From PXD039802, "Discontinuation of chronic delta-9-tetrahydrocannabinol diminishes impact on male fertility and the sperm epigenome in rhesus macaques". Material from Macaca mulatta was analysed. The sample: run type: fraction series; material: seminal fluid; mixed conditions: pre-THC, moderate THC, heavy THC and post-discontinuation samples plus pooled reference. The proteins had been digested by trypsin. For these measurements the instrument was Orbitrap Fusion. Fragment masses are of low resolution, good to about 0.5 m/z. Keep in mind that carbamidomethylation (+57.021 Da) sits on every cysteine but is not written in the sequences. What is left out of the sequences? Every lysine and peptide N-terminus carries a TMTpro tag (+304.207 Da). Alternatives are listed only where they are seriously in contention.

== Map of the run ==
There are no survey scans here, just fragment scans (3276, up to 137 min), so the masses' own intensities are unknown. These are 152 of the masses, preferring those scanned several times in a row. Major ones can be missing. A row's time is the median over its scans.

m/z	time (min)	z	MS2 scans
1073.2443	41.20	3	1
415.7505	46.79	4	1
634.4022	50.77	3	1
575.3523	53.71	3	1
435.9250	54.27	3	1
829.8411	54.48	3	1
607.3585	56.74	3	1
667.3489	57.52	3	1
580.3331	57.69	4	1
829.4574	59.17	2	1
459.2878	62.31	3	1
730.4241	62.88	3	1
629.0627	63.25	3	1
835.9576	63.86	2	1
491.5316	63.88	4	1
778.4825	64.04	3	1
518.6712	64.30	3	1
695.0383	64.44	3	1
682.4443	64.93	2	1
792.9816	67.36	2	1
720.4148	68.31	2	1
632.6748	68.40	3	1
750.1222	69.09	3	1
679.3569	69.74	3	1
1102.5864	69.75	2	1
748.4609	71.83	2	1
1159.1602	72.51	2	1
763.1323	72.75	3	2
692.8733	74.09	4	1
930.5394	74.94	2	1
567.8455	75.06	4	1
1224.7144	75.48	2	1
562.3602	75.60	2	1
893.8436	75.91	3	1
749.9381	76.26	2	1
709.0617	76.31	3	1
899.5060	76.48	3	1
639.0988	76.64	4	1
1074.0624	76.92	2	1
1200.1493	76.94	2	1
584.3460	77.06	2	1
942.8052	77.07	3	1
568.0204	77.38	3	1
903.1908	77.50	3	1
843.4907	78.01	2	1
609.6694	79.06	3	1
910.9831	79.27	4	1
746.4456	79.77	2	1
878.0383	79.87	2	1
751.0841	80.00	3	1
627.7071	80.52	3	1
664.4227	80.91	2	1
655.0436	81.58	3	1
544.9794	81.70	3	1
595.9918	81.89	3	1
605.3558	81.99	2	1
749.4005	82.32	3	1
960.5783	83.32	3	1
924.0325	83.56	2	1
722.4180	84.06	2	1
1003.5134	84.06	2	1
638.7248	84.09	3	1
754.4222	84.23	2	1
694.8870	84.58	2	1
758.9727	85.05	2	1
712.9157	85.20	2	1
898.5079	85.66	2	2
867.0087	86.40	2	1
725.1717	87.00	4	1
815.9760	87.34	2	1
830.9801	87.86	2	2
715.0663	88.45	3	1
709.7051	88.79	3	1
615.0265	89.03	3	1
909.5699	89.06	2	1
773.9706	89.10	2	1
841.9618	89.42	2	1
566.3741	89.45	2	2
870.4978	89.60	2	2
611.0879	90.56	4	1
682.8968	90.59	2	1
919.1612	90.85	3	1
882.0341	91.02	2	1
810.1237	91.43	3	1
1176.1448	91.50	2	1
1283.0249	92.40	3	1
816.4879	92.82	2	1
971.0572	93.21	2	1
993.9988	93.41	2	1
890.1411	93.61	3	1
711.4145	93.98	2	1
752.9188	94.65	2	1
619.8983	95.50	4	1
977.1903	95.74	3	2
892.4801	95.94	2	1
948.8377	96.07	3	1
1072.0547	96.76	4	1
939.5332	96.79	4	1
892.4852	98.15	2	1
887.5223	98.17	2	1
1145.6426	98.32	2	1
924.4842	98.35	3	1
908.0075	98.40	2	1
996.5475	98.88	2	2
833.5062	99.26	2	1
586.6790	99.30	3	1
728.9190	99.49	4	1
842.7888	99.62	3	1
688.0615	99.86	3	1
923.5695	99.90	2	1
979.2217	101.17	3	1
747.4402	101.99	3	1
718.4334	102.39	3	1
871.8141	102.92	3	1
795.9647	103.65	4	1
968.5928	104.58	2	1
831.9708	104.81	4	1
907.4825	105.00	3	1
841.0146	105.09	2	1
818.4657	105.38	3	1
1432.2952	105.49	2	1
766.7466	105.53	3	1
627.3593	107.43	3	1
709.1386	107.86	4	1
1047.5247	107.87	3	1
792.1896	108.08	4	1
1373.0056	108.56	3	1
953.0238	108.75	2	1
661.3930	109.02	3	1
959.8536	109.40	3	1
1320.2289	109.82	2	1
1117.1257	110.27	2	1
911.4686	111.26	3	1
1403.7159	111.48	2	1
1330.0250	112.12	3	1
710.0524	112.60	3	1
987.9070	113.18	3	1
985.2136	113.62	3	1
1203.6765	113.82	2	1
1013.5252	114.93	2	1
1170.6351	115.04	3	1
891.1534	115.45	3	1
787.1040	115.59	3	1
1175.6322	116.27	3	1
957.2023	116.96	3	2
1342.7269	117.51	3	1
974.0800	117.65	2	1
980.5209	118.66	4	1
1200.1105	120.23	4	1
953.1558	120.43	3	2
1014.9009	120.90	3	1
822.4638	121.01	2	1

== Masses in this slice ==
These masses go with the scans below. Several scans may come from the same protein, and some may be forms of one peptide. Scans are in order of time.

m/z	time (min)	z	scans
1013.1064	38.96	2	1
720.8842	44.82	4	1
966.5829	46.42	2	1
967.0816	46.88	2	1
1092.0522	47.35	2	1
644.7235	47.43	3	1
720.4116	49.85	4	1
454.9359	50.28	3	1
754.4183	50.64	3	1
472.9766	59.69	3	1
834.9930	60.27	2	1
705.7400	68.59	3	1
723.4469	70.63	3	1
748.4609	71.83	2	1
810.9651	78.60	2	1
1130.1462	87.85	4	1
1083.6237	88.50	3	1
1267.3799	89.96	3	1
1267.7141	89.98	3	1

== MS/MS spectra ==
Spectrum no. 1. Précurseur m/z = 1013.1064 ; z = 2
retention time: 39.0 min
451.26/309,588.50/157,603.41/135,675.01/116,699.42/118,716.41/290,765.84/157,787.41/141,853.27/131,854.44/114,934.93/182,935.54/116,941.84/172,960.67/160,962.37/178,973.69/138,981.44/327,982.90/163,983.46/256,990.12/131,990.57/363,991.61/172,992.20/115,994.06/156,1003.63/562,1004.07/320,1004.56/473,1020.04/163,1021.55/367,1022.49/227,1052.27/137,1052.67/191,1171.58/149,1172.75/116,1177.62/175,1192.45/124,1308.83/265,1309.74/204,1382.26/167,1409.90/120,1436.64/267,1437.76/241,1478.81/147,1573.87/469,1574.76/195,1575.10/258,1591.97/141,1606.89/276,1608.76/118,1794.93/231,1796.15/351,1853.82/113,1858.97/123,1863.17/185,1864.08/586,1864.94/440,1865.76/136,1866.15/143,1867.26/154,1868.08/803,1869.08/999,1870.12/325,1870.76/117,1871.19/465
Best candidate: LQTSLRPAHQHK as its M+1 isotope
Estimated probability: 0.99
From: Semenogelin II (A0A5F8AN13)
Interpreted peaks:
- y1, 451.26
- y2, 588.50
- y6, 1021.55
- y7, 1177.62
- y10, 1478.81
- y11, 1606.89
- b8, 1171.58
- b9, 1308.83
- b11, 1573.87
- b11²⁺, 787.41
- y3-NH3, 699.42
- y3 or b4-H2O, 716.41
- p-H2O²⁺, 1004.07
- y6 iso1, 1022.49
- b8 iso1, 1172.75
- b9 iso1, 1309.74
- b11 iso1, 1574.76

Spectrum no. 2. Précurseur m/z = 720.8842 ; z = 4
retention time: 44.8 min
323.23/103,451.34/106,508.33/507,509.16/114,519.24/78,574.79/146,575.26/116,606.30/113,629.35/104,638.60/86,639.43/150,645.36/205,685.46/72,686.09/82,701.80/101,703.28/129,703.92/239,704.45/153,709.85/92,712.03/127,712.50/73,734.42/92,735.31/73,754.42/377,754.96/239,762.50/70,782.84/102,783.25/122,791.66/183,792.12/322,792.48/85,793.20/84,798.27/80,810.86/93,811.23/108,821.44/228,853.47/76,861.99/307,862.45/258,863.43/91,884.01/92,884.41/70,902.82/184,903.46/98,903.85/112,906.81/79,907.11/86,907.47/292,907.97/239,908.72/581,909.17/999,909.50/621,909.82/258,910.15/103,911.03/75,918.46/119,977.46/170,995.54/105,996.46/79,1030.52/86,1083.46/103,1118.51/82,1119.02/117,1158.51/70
Best candidate: DVSQSSSYSQTEEKAHGK
Estimated probability: 0.99
From: Semenogelin II (A0A5F8AN13)
Interpreted peaks:
- y1, 451.34
- y2, 508.33
- y3, 645.36
- y3²⁺, 323.23
- y6²⁺, 639.43
- y7²⁺, 703.92
- y8²⁺, 754.42
- y10²⁺, 861.99
- y13²⁺, 1030.52
- b2, 519.24
- b3, 606.30
- b4, 734.42
- b5, 821.44
- b7, 995.54
- b8, 1158.51
- b15²⁺, 1119.02
- b16³⁺, 792.12
- b7-H2O, 977.46
- y2 iso1, 509.16
- b7 iso1, 996.46

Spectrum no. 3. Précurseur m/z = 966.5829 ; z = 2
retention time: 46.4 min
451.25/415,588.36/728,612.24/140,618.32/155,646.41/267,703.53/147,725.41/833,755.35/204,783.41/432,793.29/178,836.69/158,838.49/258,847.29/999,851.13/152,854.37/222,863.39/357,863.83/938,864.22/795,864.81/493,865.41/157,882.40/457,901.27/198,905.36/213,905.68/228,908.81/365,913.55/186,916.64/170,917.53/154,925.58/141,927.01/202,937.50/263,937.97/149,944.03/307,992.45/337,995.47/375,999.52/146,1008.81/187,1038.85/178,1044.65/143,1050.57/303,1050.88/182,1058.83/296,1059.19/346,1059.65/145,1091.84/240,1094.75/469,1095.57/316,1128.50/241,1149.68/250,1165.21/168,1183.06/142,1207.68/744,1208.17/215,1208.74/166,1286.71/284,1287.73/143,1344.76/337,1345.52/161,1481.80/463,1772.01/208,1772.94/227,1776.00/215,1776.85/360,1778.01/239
Best candidate: GHFHVIVIHHK
Estimated probability: 0.99
From: Semenogelin II (A0A5F8AN13)
Interpreted peaks:
- y1, 451.25
- y2, 588.36
- y3, 725.41
- y4, 838.49
- y5, 937.50
- y6, 1050.57
- y7, 1149.68
- y8, 1286.71
- b3, 646.41
- b4, 783.41
- b5, 882.40
- b6, 995.47
- b7, 1094.75
- b8, 1207.68
- b9, 1344.76
- b10, 1481.80
- a3, 618.32
- a4, 755.35
- b7 iso1, 1095.57
- y8 iso1, 1287.73

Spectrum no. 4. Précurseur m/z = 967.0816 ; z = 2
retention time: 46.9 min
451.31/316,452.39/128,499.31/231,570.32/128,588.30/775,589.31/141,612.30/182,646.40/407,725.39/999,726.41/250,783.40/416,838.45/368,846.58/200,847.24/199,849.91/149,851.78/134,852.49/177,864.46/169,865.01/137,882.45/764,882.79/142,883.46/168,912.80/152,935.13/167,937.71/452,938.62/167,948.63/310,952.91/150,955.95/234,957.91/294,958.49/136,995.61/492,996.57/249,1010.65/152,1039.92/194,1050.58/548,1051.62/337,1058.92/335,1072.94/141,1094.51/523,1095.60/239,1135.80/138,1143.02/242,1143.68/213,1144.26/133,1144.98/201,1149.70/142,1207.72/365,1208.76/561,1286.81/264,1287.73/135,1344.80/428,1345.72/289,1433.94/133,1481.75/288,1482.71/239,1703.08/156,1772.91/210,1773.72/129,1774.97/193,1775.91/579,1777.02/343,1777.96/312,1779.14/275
Best candidate: GHFHVIVIHHK as its M+1 isotope
Estimated probability: 0.99
From: Semenogelin II (A0A5F8AN13)
Interpreted peaks:
- y1, 451.31
- y2, 588.30
- y3, 725.39
- y4, 838.45
- y5, 937.71
- y6, 1050.58
- y7, 1149.70
- y8, 1286.81
- y9, 1433.94
- b2, 499.31
- b3, 646.40
- b4, 783.40
- b5, 882.45
- b6, 995.61
- b7, 1094.51
- b8, 1207.72
- b9, 1344.80
- b10, 1481.75
- y2-H2O, 570.32
- b5-H2O, 864.46
- y1 iso1, 452.39
- y2 iso1, 589.31
- y3 iso1, 726.41
- y5 iso1, 938.62
- b6 iso1, 996.57
- y6 iso1, 1051.62
- b7 iso1, 1095.60
- y8 iso1, 1287.73
- b9 iso1, 1345.72
- b10 iso1, 1482.71

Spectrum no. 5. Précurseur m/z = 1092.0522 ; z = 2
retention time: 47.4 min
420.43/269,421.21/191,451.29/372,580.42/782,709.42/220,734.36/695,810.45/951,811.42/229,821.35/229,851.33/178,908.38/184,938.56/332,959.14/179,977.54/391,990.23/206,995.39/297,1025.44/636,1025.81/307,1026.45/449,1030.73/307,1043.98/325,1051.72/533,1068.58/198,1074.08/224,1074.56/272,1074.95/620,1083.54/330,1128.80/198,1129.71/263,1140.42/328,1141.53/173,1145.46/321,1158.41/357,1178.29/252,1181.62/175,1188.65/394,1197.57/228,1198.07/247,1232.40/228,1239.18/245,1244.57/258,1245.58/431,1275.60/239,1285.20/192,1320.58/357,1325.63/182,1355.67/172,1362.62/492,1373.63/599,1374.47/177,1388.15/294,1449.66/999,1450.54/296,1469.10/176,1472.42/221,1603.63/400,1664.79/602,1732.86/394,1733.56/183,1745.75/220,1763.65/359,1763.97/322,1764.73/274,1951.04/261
Against scan 2, this peptide measures about 697.42 Da lighter. Shared peaks include that scan's b4, b5, b7, b8 and y1.
Best candidate: DVSQSSSYSQTEEK
Estimated probability: 0.99
From: Semenogelin II (A0A5F8AN13)
Interpreted peaks:
- y1, 451.29
- y2, 580.42
- y3, 709.42
- y4, 810.45
- y5, 938.56
- y6, 1025.44
- y7, 1188.65
- y8, 1275.60
- y9, 1362.62
- y10, 1449.66
- y12, 1664.79
- y13, 1763.65
- b1, 420.43
- b4, 734.36
- b5, 821.35
- b6, 908.38
- b7, 995.39
- b8, 1158.41
- b9, 1245.58
- b10, 1373.63
- b12, 1603.63
- b13, 1732.86
- y13-H2O, 1745.75
- b7-H2O, 977.54
- b10-H2O, 1355.67
- y4 iso1, 811.42
- b10 iso1, 1374.47
- y10 iso1, 1450.54

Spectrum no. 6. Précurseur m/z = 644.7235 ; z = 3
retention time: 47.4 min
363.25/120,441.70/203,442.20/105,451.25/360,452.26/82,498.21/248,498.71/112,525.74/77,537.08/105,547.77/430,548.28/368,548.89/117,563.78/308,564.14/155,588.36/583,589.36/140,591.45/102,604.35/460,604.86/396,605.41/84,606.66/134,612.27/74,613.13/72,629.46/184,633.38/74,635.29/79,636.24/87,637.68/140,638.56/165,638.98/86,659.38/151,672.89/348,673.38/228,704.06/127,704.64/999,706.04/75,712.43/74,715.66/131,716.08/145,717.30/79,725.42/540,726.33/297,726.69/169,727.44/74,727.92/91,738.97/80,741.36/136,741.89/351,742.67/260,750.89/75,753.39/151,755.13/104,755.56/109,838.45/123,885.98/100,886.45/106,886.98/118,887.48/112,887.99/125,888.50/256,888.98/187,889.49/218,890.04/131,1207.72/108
Same neutral mass as scan 3, in a different charge state. The peaks in common include that scan's b8, y1, y2, y3 and y4.
Best candidate: GHFHVIVIHHK
Estimated probability: 0.99
From: Semenogelin II (A0A5F8AN13)
Interpreted peaks:
- y1, 451.25
- y2, 588.36
- y3, 725.42
- y3²⁺, 363.25
- y4, 838.45
- y6²⁺, 525.74
- b5²⁺, 441.70
- b6²⁺, 498.21
- b7²⁺, 547.77
- b8, 1207.72
- b8²⁺, 604.35
- b9²⁺, 672.89
- b10²⁺, 741.89
- p-H2O³⁺, 638.98
- y1 iso1, 452.26
- y2 iso1, 589.36
- y3 iso1, 726.33

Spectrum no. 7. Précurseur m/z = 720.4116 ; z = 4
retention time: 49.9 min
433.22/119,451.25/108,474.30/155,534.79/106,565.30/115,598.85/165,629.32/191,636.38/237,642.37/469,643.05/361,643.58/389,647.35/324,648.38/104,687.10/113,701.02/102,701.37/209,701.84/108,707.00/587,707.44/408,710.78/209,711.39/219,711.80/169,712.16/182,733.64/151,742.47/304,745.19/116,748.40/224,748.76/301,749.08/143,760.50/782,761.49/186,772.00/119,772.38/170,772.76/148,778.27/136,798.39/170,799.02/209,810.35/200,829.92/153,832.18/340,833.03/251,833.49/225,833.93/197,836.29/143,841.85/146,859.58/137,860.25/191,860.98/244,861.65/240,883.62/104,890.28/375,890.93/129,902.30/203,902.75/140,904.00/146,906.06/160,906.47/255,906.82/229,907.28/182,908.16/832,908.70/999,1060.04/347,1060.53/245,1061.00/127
Best candidate: QITIPSQEQEHSQKANK
Estimated probability: 0.99
From: Semenogelin II (A0A5F8AN13)
Interpreted peaks:
- y1, 451.25
- y2, 565.30
- y3, 636.38
- y6²⁺, 642.37
- y10²⁺, 904.00
- y13²⁺, 1060.04
- y13³⁺, 707.44
- b1, 433.22
- b3, 647.35
- b4, 760.50
- b11²⁺, 798.39
- b12²⁺, 841.85
- b13²⁺, 906.06
- b14³⁺, 748.76
- b3 iso1, 648.38
- b4 iso1, 761.49

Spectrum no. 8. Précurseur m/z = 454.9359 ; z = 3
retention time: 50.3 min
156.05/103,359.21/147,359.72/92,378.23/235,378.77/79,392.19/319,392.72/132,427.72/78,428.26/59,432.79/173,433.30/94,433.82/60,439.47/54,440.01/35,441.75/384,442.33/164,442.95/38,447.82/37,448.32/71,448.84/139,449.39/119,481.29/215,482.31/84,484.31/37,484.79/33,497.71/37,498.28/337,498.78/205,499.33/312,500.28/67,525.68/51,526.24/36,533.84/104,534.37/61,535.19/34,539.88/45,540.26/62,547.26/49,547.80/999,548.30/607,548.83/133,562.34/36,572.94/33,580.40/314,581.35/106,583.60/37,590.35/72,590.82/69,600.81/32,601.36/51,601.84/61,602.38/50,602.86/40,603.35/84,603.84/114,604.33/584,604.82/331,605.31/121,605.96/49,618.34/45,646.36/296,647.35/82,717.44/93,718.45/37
Relative to scan 6, the neutral mass is about 569.36 Da lighter. Recurring here: scan 6's b5²⁺, b6²⁺, b7²⁺ and b8²⁺. Shifted by that mass: that scan's y3 to 156.05 (y1 here).
Best candidate: GHFHVIVIH
Estimated probability: 0.99
From: Semenogelin II (A0A5F8AN13)
Interpreted peaks:
- y1, 156.05
- y5, 580.40
- y6, 717.44
- y6²⁺, 359.21
- b3, 646.36
- b4²⁺, 392.19
- b5²⁺, 441.75
- b6²⁺, 498.28
- b7²⁺, 547.80
- b8²⁺, 604.33
- a3, 618.34
- y7²⁺ or b5-H2O²⁺, 432.79
- y4 or b2-H2O, 481.29
- y5 iso1, 581.35
- b3 iso1, 647.35
- y6 iso1, 718.45

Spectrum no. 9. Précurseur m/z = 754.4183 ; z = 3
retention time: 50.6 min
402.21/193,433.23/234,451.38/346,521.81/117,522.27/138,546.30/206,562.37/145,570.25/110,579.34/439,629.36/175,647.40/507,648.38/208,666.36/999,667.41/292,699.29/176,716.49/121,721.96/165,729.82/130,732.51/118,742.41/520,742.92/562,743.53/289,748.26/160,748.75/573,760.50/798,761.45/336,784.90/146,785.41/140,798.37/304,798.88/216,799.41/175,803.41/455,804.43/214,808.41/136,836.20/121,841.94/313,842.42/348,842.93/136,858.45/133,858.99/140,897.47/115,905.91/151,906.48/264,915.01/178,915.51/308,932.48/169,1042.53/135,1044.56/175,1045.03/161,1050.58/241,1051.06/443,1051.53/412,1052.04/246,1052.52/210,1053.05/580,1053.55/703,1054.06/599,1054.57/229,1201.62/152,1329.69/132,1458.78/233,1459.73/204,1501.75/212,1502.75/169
Compared with scan 7, the neutral mass is about 617.38 Da lighter. Recurring here: that scan's b1, b3, b4, b11²⁺ and y1.
Best candidate: QITIPSQEQEHSQK
Estimated probability: 0.99
From: Semenogelin II (A0A5F8AN13)
Interpreted peaks:
- y1, 451.38
- y2, 579.34
- y3, 666.36
- y4, 803.41
- y4²⁺, 402.21
- y5, 932.48
- y10, 1501.75
- y11²⁺, 808.41
- y12²⁺, 858.45
- y13²⁺, 915.01
- b1, 433.23
- b2, 546.30
- b3, 647.40
- b4, 760.50
- b8, 1201.62
- b9, 1329.69
- b10, 1458.78
- b10²⁺, 729.82
- b11²⁺, 798.37
- b12²⁺, 842.42
- y4-H2O, 785.41
- y6-H2O, 1042.53
- b3-H2O, 629.36
- a4, 732.51
- b4-H2O or y10-H2O²⁺, 742.41
- b13²⁺ or y13-H2O²⁺, 905.91
- p-H2O³⁺, 748.75
- y3 iso1, 667.41
- b4 iso1, 761.45
- y4 iso1, 804.43
- b10 iso1, 1459.73
- y10 iso1, 1502.75

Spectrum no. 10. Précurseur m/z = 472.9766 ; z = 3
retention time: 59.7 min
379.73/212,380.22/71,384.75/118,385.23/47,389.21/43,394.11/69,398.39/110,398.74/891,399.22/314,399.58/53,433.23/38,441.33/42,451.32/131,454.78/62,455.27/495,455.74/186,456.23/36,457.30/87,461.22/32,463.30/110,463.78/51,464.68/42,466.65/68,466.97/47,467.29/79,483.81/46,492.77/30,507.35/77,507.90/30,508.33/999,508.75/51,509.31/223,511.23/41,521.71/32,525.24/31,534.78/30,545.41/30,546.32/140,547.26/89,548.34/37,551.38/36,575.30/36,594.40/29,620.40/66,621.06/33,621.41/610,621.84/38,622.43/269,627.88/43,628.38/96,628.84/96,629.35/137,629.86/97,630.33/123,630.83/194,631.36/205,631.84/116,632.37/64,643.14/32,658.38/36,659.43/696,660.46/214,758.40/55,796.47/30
Best candidate: QILHLGK
Estimated probability: 0.99
From: Interleukin-1 receptor-like 2 (IL1RL2, F6WD41)
Interpreted peaks:
- y1, 451.32
- y2, 508.33
- y3, 621.41
- y4, 758.40
- y4²⁺, 379.73
- y6²⁺, 492.77
- b1, 433.23
- b2, 546.32
- b3, 659.43
- b4, 796.47
- b4²⁺, 398.74
- b5²⁺, 455.27
- a3, 631.36
- b3 iso1, 660.46

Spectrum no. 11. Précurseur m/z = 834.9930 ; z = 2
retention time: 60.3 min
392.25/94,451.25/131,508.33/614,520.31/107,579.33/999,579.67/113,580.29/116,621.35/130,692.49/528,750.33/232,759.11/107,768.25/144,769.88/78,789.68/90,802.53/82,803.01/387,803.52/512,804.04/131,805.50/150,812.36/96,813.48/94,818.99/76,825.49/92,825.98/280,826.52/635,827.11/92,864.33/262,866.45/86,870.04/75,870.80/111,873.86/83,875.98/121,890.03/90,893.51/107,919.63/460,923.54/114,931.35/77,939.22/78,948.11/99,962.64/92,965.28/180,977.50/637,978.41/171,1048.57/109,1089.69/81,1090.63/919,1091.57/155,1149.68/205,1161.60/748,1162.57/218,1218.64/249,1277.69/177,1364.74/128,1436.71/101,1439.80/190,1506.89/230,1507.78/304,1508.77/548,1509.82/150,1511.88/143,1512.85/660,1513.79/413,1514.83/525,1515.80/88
Best candidate: SQTENLIAGK
Estimated probability: 0.99
From: Semenogelin II (A0A5F8AN13)
Interpreted peaks:
- y1, 451.25
- y2, 508.33
- y3, 579.33
- y4, 692.49
- y5, 805.50
- y6, 919.63
- y7, 1048.57
- y8, 1149.68
- y9, 1277.69
- b1, 392.25
- b2, 520.31
- b3, 621.35
- b4, 750.33
- b5, 864.33
- b6, 977.50
- b7, 1090.63
- b8, 1161.60
- b9, 1218.64
- p-H2O²⁺, 825.98
- b6 iso1, 978.41
- b7 iso1, 1091.57
- b8 iso1, 1162.57

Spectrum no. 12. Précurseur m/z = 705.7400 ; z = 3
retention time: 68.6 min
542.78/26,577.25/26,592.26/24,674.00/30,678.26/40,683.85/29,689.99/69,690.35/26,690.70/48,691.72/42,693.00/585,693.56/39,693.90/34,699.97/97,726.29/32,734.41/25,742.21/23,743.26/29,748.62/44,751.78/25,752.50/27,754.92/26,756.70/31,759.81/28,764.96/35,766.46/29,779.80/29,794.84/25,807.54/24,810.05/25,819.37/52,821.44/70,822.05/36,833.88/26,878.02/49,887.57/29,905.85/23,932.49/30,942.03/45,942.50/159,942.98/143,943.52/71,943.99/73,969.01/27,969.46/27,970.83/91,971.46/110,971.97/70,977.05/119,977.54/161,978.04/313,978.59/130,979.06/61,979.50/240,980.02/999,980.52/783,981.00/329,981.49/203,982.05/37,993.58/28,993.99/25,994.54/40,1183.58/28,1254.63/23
Best candidate: GSQELLNYKLEGR
Estimated probability: 0.90
From: Semenogelin II (A0A5F8AN13)
Interpreted peaks:
- y7, 1183.58
- b3, 577.25
- b5, 819.37
- b6, 932.49
- b11²⁺, 942.50
- b12²⁺, 971.46
- p-H2O³⁺, 699.97

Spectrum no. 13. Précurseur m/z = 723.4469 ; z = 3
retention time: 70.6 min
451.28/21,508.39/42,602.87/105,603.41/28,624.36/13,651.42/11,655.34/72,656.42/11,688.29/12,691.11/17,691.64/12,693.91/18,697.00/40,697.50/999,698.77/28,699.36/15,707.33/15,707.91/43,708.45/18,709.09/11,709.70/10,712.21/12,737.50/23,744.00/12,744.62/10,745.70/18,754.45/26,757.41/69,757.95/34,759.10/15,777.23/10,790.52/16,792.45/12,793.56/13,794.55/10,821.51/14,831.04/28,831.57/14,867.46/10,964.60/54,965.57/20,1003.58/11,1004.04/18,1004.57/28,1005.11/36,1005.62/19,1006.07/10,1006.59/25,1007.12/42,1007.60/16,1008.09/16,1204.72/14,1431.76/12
Best candidate: KPSPGEPLVFGK
Estimated probability: 0.99
From: Branched-chain-amino-acid aminotransferase (BCAT2, G7NNR6)
Interpreted peaks:
- y1, 451.28
- y2, 508.39
- y3, 655.34
- y4, 754.45
- y6, 964.60
- y11, 1431.76
- b1, 737.50
- b6, 1204.72
- b6²⁺, 602.87
- b9²⁺, 757.41
- b10²⁺, 831.04
- y3 iso1, 656.42
- y6 iso1, 965.57

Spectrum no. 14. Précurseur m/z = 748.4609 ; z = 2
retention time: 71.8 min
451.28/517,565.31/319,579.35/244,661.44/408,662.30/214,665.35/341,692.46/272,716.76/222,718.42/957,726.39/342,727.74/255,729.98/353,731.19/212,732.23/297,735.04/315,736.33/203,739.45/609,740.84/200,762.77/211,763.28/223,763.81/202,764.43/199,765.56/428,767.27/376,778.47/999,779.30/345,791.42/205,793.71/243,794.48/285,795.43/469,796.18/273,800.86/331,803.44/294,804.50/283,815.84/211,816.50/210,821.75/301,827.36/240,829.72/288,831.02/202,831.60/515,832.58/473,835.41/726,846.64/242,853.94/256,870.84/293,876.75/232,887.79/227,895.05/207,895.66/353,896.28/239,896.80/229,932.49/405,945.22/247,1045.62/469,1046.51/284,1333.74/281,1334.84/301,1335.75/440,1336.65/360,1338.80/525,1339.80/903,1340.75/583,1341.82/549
Best candidate: SCILGPIK
Estimated probability: 0.98
From: Interleukin-1 receptor-like 2 (IL1RL2, F6WD41)
Interpreted peaks:
- y1, 451.28
- y3, 661.44
- y4, 718.42
- y5, 831.60
- b3, 665.35
- b4, 778.47
- b5, 835.41
- b6, 932.49
- b7, 1045.62
- p-H2O²⁺, 739.45
- y3 iso1, 662.30
- b4 iso1, 779.30
- b7 iso1, 1046.51

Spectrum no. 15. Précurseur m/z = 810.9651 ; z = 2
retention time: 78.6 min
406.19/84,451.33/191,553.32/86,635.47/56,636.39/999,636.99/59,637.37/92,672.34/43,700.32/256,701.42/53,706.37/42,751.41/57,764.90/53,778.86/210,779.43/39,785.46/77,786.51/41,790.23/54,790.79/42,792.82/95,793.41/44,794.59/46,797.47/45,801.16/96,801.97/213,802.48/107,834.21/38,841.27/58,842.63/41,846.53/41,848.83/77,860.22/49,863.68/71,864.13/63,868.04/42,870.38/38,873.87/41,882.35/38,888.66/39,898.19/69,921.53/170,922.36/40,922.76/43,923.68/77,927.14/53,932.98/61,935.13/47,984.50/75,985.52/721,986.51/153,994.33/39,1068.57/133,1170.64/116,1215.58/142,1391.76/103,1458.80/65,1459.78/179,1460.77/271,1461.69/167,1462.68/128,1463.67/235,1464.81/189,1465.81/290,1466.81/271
Best candidate: TFFLGDGQK
Estimated probability: 0.99
From: Polypeptide N-acetylgalactosaminyltransferase (GALNT10, F7BKN0)
Interpreted peaks:
- y1, 451.33
- y3, 636.39
- y4, 751.41
- y6, 921.53
- y7, 1068.57
- y8, 1215.58
- b1, 406.19
- b2, 553.32
- b3, 700.32
- b5, 870.38
- b6, 985.52
- b8, 1170.64
- a3, 672.34
- a4, 785.46
- p-H2O²⁺, 801.97
- b3 iso1, 701.42
- y6 iso1, 922.36
- b6 iso1, 986.51

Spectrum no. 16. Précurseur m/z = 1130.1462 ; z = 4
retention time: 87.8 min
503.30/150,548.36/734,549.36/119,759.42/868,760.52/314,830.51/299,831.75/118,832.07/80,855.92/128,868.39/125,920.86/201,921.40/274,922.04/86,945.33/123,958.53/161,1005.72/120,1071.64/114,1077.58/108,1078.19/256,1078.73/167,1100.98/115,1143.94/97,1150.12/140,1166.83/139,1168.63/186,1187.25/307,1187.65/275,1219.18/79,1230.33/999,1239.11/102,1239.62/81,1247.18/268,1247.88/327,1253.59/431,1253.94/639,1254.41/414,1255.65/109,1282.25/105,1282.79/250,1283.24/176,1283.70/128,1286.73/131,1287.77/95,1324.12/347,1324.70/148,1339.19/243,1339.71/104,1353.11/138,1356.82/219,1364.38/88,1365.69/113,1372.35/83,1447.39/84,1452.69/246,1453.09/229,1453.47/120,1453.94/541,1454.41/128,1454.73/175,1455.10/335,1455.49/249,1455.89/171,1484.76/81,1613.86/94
Best candidate: GVQKVVSQSSIYSQTEN[Deamidated]LIAGKSQIQAPNPK
Estimated probability: 0.30
Competing matches: GVQKVVSQSSIYSQTENLIAGKSQ[Deamidated]IQAPNPK, 0.20; GVQKVVSQSSIYSQTENLIAGKSQIQAPNPK as its M+1 isotope, 0.10; GVQKVVSQ[Deamidated]SSIYSQTENLIAGKSQIQAPNPK, 0.10
From: Semenogelin II (A0A5F8AN13), if the peptide is right
Interpreted peaks (top candidate):
- y2, 548.36
- y4, 759.42
- y5, 830.51
- y6, 958.53
- y7, 1071.64
- y9, 1286.73
- y21²⁺, 1455.49
- b22³⁺, 1078.19
- b25³⁺, 1187.65
- b26³⁺, 1230.33
- b27³⁺, 1253.94
- b29³⁺, 1324.12
- y2 iso1, 549.36
- y4 iso1, 760.52
- y9 iso1, 1287.77

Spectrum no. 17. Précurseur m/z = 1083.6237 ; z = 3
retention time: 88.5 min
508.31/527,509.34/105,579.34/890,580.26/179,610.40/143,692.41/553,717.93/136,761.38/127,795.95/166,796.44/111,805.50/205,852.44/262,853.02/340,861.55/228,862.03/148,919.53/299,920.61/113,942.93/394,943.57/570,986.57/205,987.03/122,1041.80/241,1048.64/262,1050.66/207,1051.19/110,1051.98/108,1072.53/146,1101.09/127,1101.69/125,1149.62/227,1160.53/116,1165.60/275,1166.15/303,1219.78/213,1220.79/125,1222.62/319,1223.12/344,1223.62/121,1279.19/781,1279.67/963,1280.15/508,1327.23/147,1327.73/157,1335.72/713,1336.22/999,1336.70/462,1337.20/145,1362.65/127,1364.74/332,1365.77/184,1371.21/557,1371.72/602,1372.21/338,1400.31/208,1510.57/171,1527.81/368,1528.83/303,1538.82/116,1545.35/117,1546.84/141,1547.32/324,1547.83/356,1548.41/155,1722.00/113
Against scan 11, the neutral mass is about 1579.88 Da heavier. Recurring here: that scan's y2, y3, y4, y5, y6, y7 and y8.
Best candidate: GVQKVVSQSSIYSQTENLIAGK
Estimated probability: 0.99
From: Semenogelin II (A0A5F8AN13)
Interpreted peaks:
- y2, 508.31
- y3, 579.34
- y4, 692.41
- y5, 805.50
- y6, 919.53
- y7, 1048.64
- y8, 1149.62
- y10, 1364.74
- y11, 1527.81
- b6, 1219.78
- b6²⁺, 610.40
- b8²⁺, 717.93
- b9²⁺, 761.38
- b11, 1722.00
- b11²⁺, 861.55
- b12²⁺, 942.93
- b13²⁺, 986.57
- b14²⁺, 1050.66
- b15²⁺, 1101.09
- b16²⁺, 1165.60
- b17²⁺, 1223.12
- b18²⁺, 1279.67
- b19²⁺, 1336.22
- b20²⁺, 1371.72
- b11-H2O²⁺, 852.44
- b14-H2O²⁺, 1041.80
- b19-NH3²⁺ or b19-H2O²⁺, 1327.23
- y2 iso1, 509.34
- y3 iso1, 580.26
- y6 iso1, 920.61
- b6 iso1, 1220.79
- y10 iso1, 1365.77
- y11 iso1, 1528.83

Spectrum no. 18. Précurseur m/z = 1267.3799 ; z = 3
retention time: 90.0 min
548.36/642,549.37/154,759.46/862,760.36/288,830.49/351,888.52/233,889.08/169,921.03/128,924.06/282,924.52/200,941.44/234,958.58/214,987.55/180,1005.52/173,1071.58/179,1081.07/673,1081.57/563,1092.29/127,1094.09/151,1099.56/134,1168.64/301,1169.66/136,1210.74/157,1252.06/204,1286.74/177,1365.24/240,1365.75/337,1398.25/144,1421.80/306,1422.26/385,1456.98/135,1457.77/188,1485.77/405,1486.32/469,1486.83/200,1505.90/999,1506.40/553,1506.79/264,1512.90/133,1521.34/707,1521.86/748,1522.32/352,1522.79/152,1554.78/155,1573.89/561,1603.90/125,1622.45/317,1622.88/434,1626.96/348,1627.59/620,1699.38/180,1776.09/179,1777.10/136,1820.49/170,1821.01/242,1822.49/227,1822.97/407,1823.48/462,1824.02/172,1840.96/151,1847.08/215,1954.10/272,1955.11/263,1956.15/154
Best candidate: VVSQSSIYSQTENLIAGKSQIQAPNPK
Estimated probability: 0.99
From: Semenogelin II (A0A5F8AN13)
Interpreted peaks:
- y2, 548.36
- y4, 759.46
- y5, 830.49
- y6, 958.58
- y7, 1071.58
- y9, 1286.74
- y11, 1776.09
- y11²⁺, 888.52
- y12, 1847.08
- y12²⁺, 924.06
- y20²⁺, 1398.25
- y26²⁺, 1699.38
- b7, 1005.52
- b8, 1168.64
- b14, 1840.96
- b14²⁺, 921.03
- b15, 1954.10
- b20²⁺, 1365.24
- b21²⁺, 1422.26
- b22²⁺, 1486.32
- b23²⁺, 1521.34
- b25²⁺, 1626.96
- y6-NH3, 941.44
- b7-H2O, 987.55
- y15²⁺ or y25-H2O³⁺, 1094.09
- y2 iso1, 549.37
- y4 iso1, 760.36
- b8 iso1, 1169.66
- y11 iso1, 1777.10
- b15 iso1, 1955.11

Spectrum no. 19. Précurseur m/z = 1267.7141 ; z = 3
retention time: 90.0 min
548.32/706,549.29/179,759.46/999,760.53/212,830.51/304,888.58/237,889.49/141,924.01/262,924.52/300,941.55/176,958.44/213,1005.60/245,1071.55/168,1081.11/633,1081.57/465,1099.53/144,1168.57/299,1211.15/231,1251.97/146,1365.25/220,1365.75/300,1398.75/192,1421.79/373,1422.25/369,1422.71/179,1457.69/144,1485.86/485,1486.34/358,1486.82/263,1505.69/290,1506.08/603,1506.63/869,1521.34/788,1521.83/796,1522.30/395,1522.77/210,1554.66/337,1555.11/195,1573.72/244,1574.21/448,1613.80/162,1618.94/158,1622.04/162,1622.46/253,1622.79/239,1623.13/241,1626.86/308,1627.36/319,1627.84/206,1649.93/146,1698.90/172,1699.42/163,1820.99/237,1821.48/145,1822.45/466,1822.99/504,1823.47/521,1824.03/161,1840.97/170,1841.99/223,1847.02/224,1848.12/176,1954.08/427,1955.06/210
Best candidate: VVSQSSIYSQTENLIAGKSQIQAPNPK as its M+1 isotope
Estimated probability: 0.60
Competing matches: VVSQSSIYSQTEN[Deamidated]LIAGKSQIQAPNPK, 0.15; VVSQSSIYSQ[Deamidated]TENLIAGKSQIQAPNPK, 0.05; VVSQSSIYSQTENLIAGKSQ[Deamidated]IQAPNPK, 0.05
From: Semenogelin II (A0A5F8AN13)
Interpreted peaks (top candidate):
- y2, 548.32
- y4, 759.46
- y5, 830.51
- y6, 958.44
- y7, 1071.55
- y11²⁺, 888.58
- y12, 1847.02
- y12²⁺, 924.01
- y20²⁺, 1398.75
- y26²⁺, 1698.90
- b7, 1005.60
- b8, 1168.57
- b12, 1613.80
- b14, 1840.97
- b15, 1954.08
- b20²⁺, 1365.25
- b21²⁺, 1421.79
- b22²⁺, 1485.86
- b23²⁺, 1521.83
- b25²⁺, 1627.36
- y6-NH3, 941.55
- y2 iso1, 549.29
- y4 iso1, 760.53
- b14 iso1, 1841.99
- y12 iso1, 1848.12
- b15 iso1, 1955.06

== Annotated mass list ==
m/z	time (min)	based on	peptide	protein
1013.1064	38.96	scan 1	LQTSLRPAHQHK as its M+1 isotope	Semenogelin II (A0A5F8AN13)
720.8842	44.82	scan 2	DVSQSSSYSQTEEKAHGK	Semenogelin II (A0A5F8AN13)
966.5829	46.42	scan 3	GHFHVIVIHHK	Semenogelin II (A0A5F8AN13)
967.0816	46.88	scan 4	GHFHVIVIHHK as its M+1 isotope	Semenogelin II (A0A5F8AN13)
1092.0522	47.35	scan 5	DVSQSSSYSQTEEK	Semenogelin II (A0A5F8AN13)
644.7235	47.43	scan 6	GHFHVIVIHHK	Semenogelin II (A0A5F8AN13)
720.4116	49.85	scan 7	QITIPSQEQEHSQKANK	Semenogelin II (A0A5F8AN13)
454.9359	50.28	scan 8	GHFHVIVIH	Semenogelin II (A0A5F8AN13)
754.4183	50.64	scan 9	QITIPSQEQEHSQK	Semenogelin II (A0A5F8AN13)
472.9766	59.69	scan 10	QILHLGK	IL1RL2
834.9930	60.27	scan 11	SQTENLIAGK	Semenogelin II (A0A5F8AN13)
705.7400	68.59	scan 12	GSQELLNYKLEGR	Semenogelin II (A0A5F8AN13)
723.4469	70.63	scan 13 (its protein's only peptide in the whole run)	KPSPGEPLVFGK	BCAT2 (rests on one peptide)
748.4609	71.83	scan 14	SCILGPIK	IL1RL2
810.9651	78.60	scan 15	TFFLGDGQK	GALNT10
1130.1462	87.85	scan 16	GVQKVVSQSSIYSQTEN[Deamidated]LIAGKSQIQAPNPK (only a guess)	Semenogelin II (A0A5F8AN13), if the peptide is right
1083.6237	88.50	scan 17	GVQKVVSQSSIYSQTENLIAGK	Semenogelin II (A0A5F8AN13)
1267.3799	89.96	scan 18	VVSQSSIYSQTENLIAGKSQIQAPNPK	Semenogelin II (A0A5F8AN13)
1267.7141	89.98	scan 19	VVSQSSIYSQTENLIAGKSQIQAPNPK as its M+1 isotope (modification uncertain)	Semenogelin II (A0A5F8AN13)

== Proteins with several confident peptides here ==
- Scans 1, 2, 3, 4, 5, 6, 7, 8, 9, 11, 12, 17, 18 and 19: 11 peptides of Semenogelin II (A0A5F8AN13). These scans cover residues 96-108, 115-125, 228-239, 323-336, 542-559, 563-579 and 658-688 of its 756 residues. Scan 16 may belong here too.
- Scans 10 and 14: 2 peptides of Interleukin-1 receptor-like 2 (IL1RL2, F6WD41). These scans cover residues 134-140 and 153-160 of its 595 residues.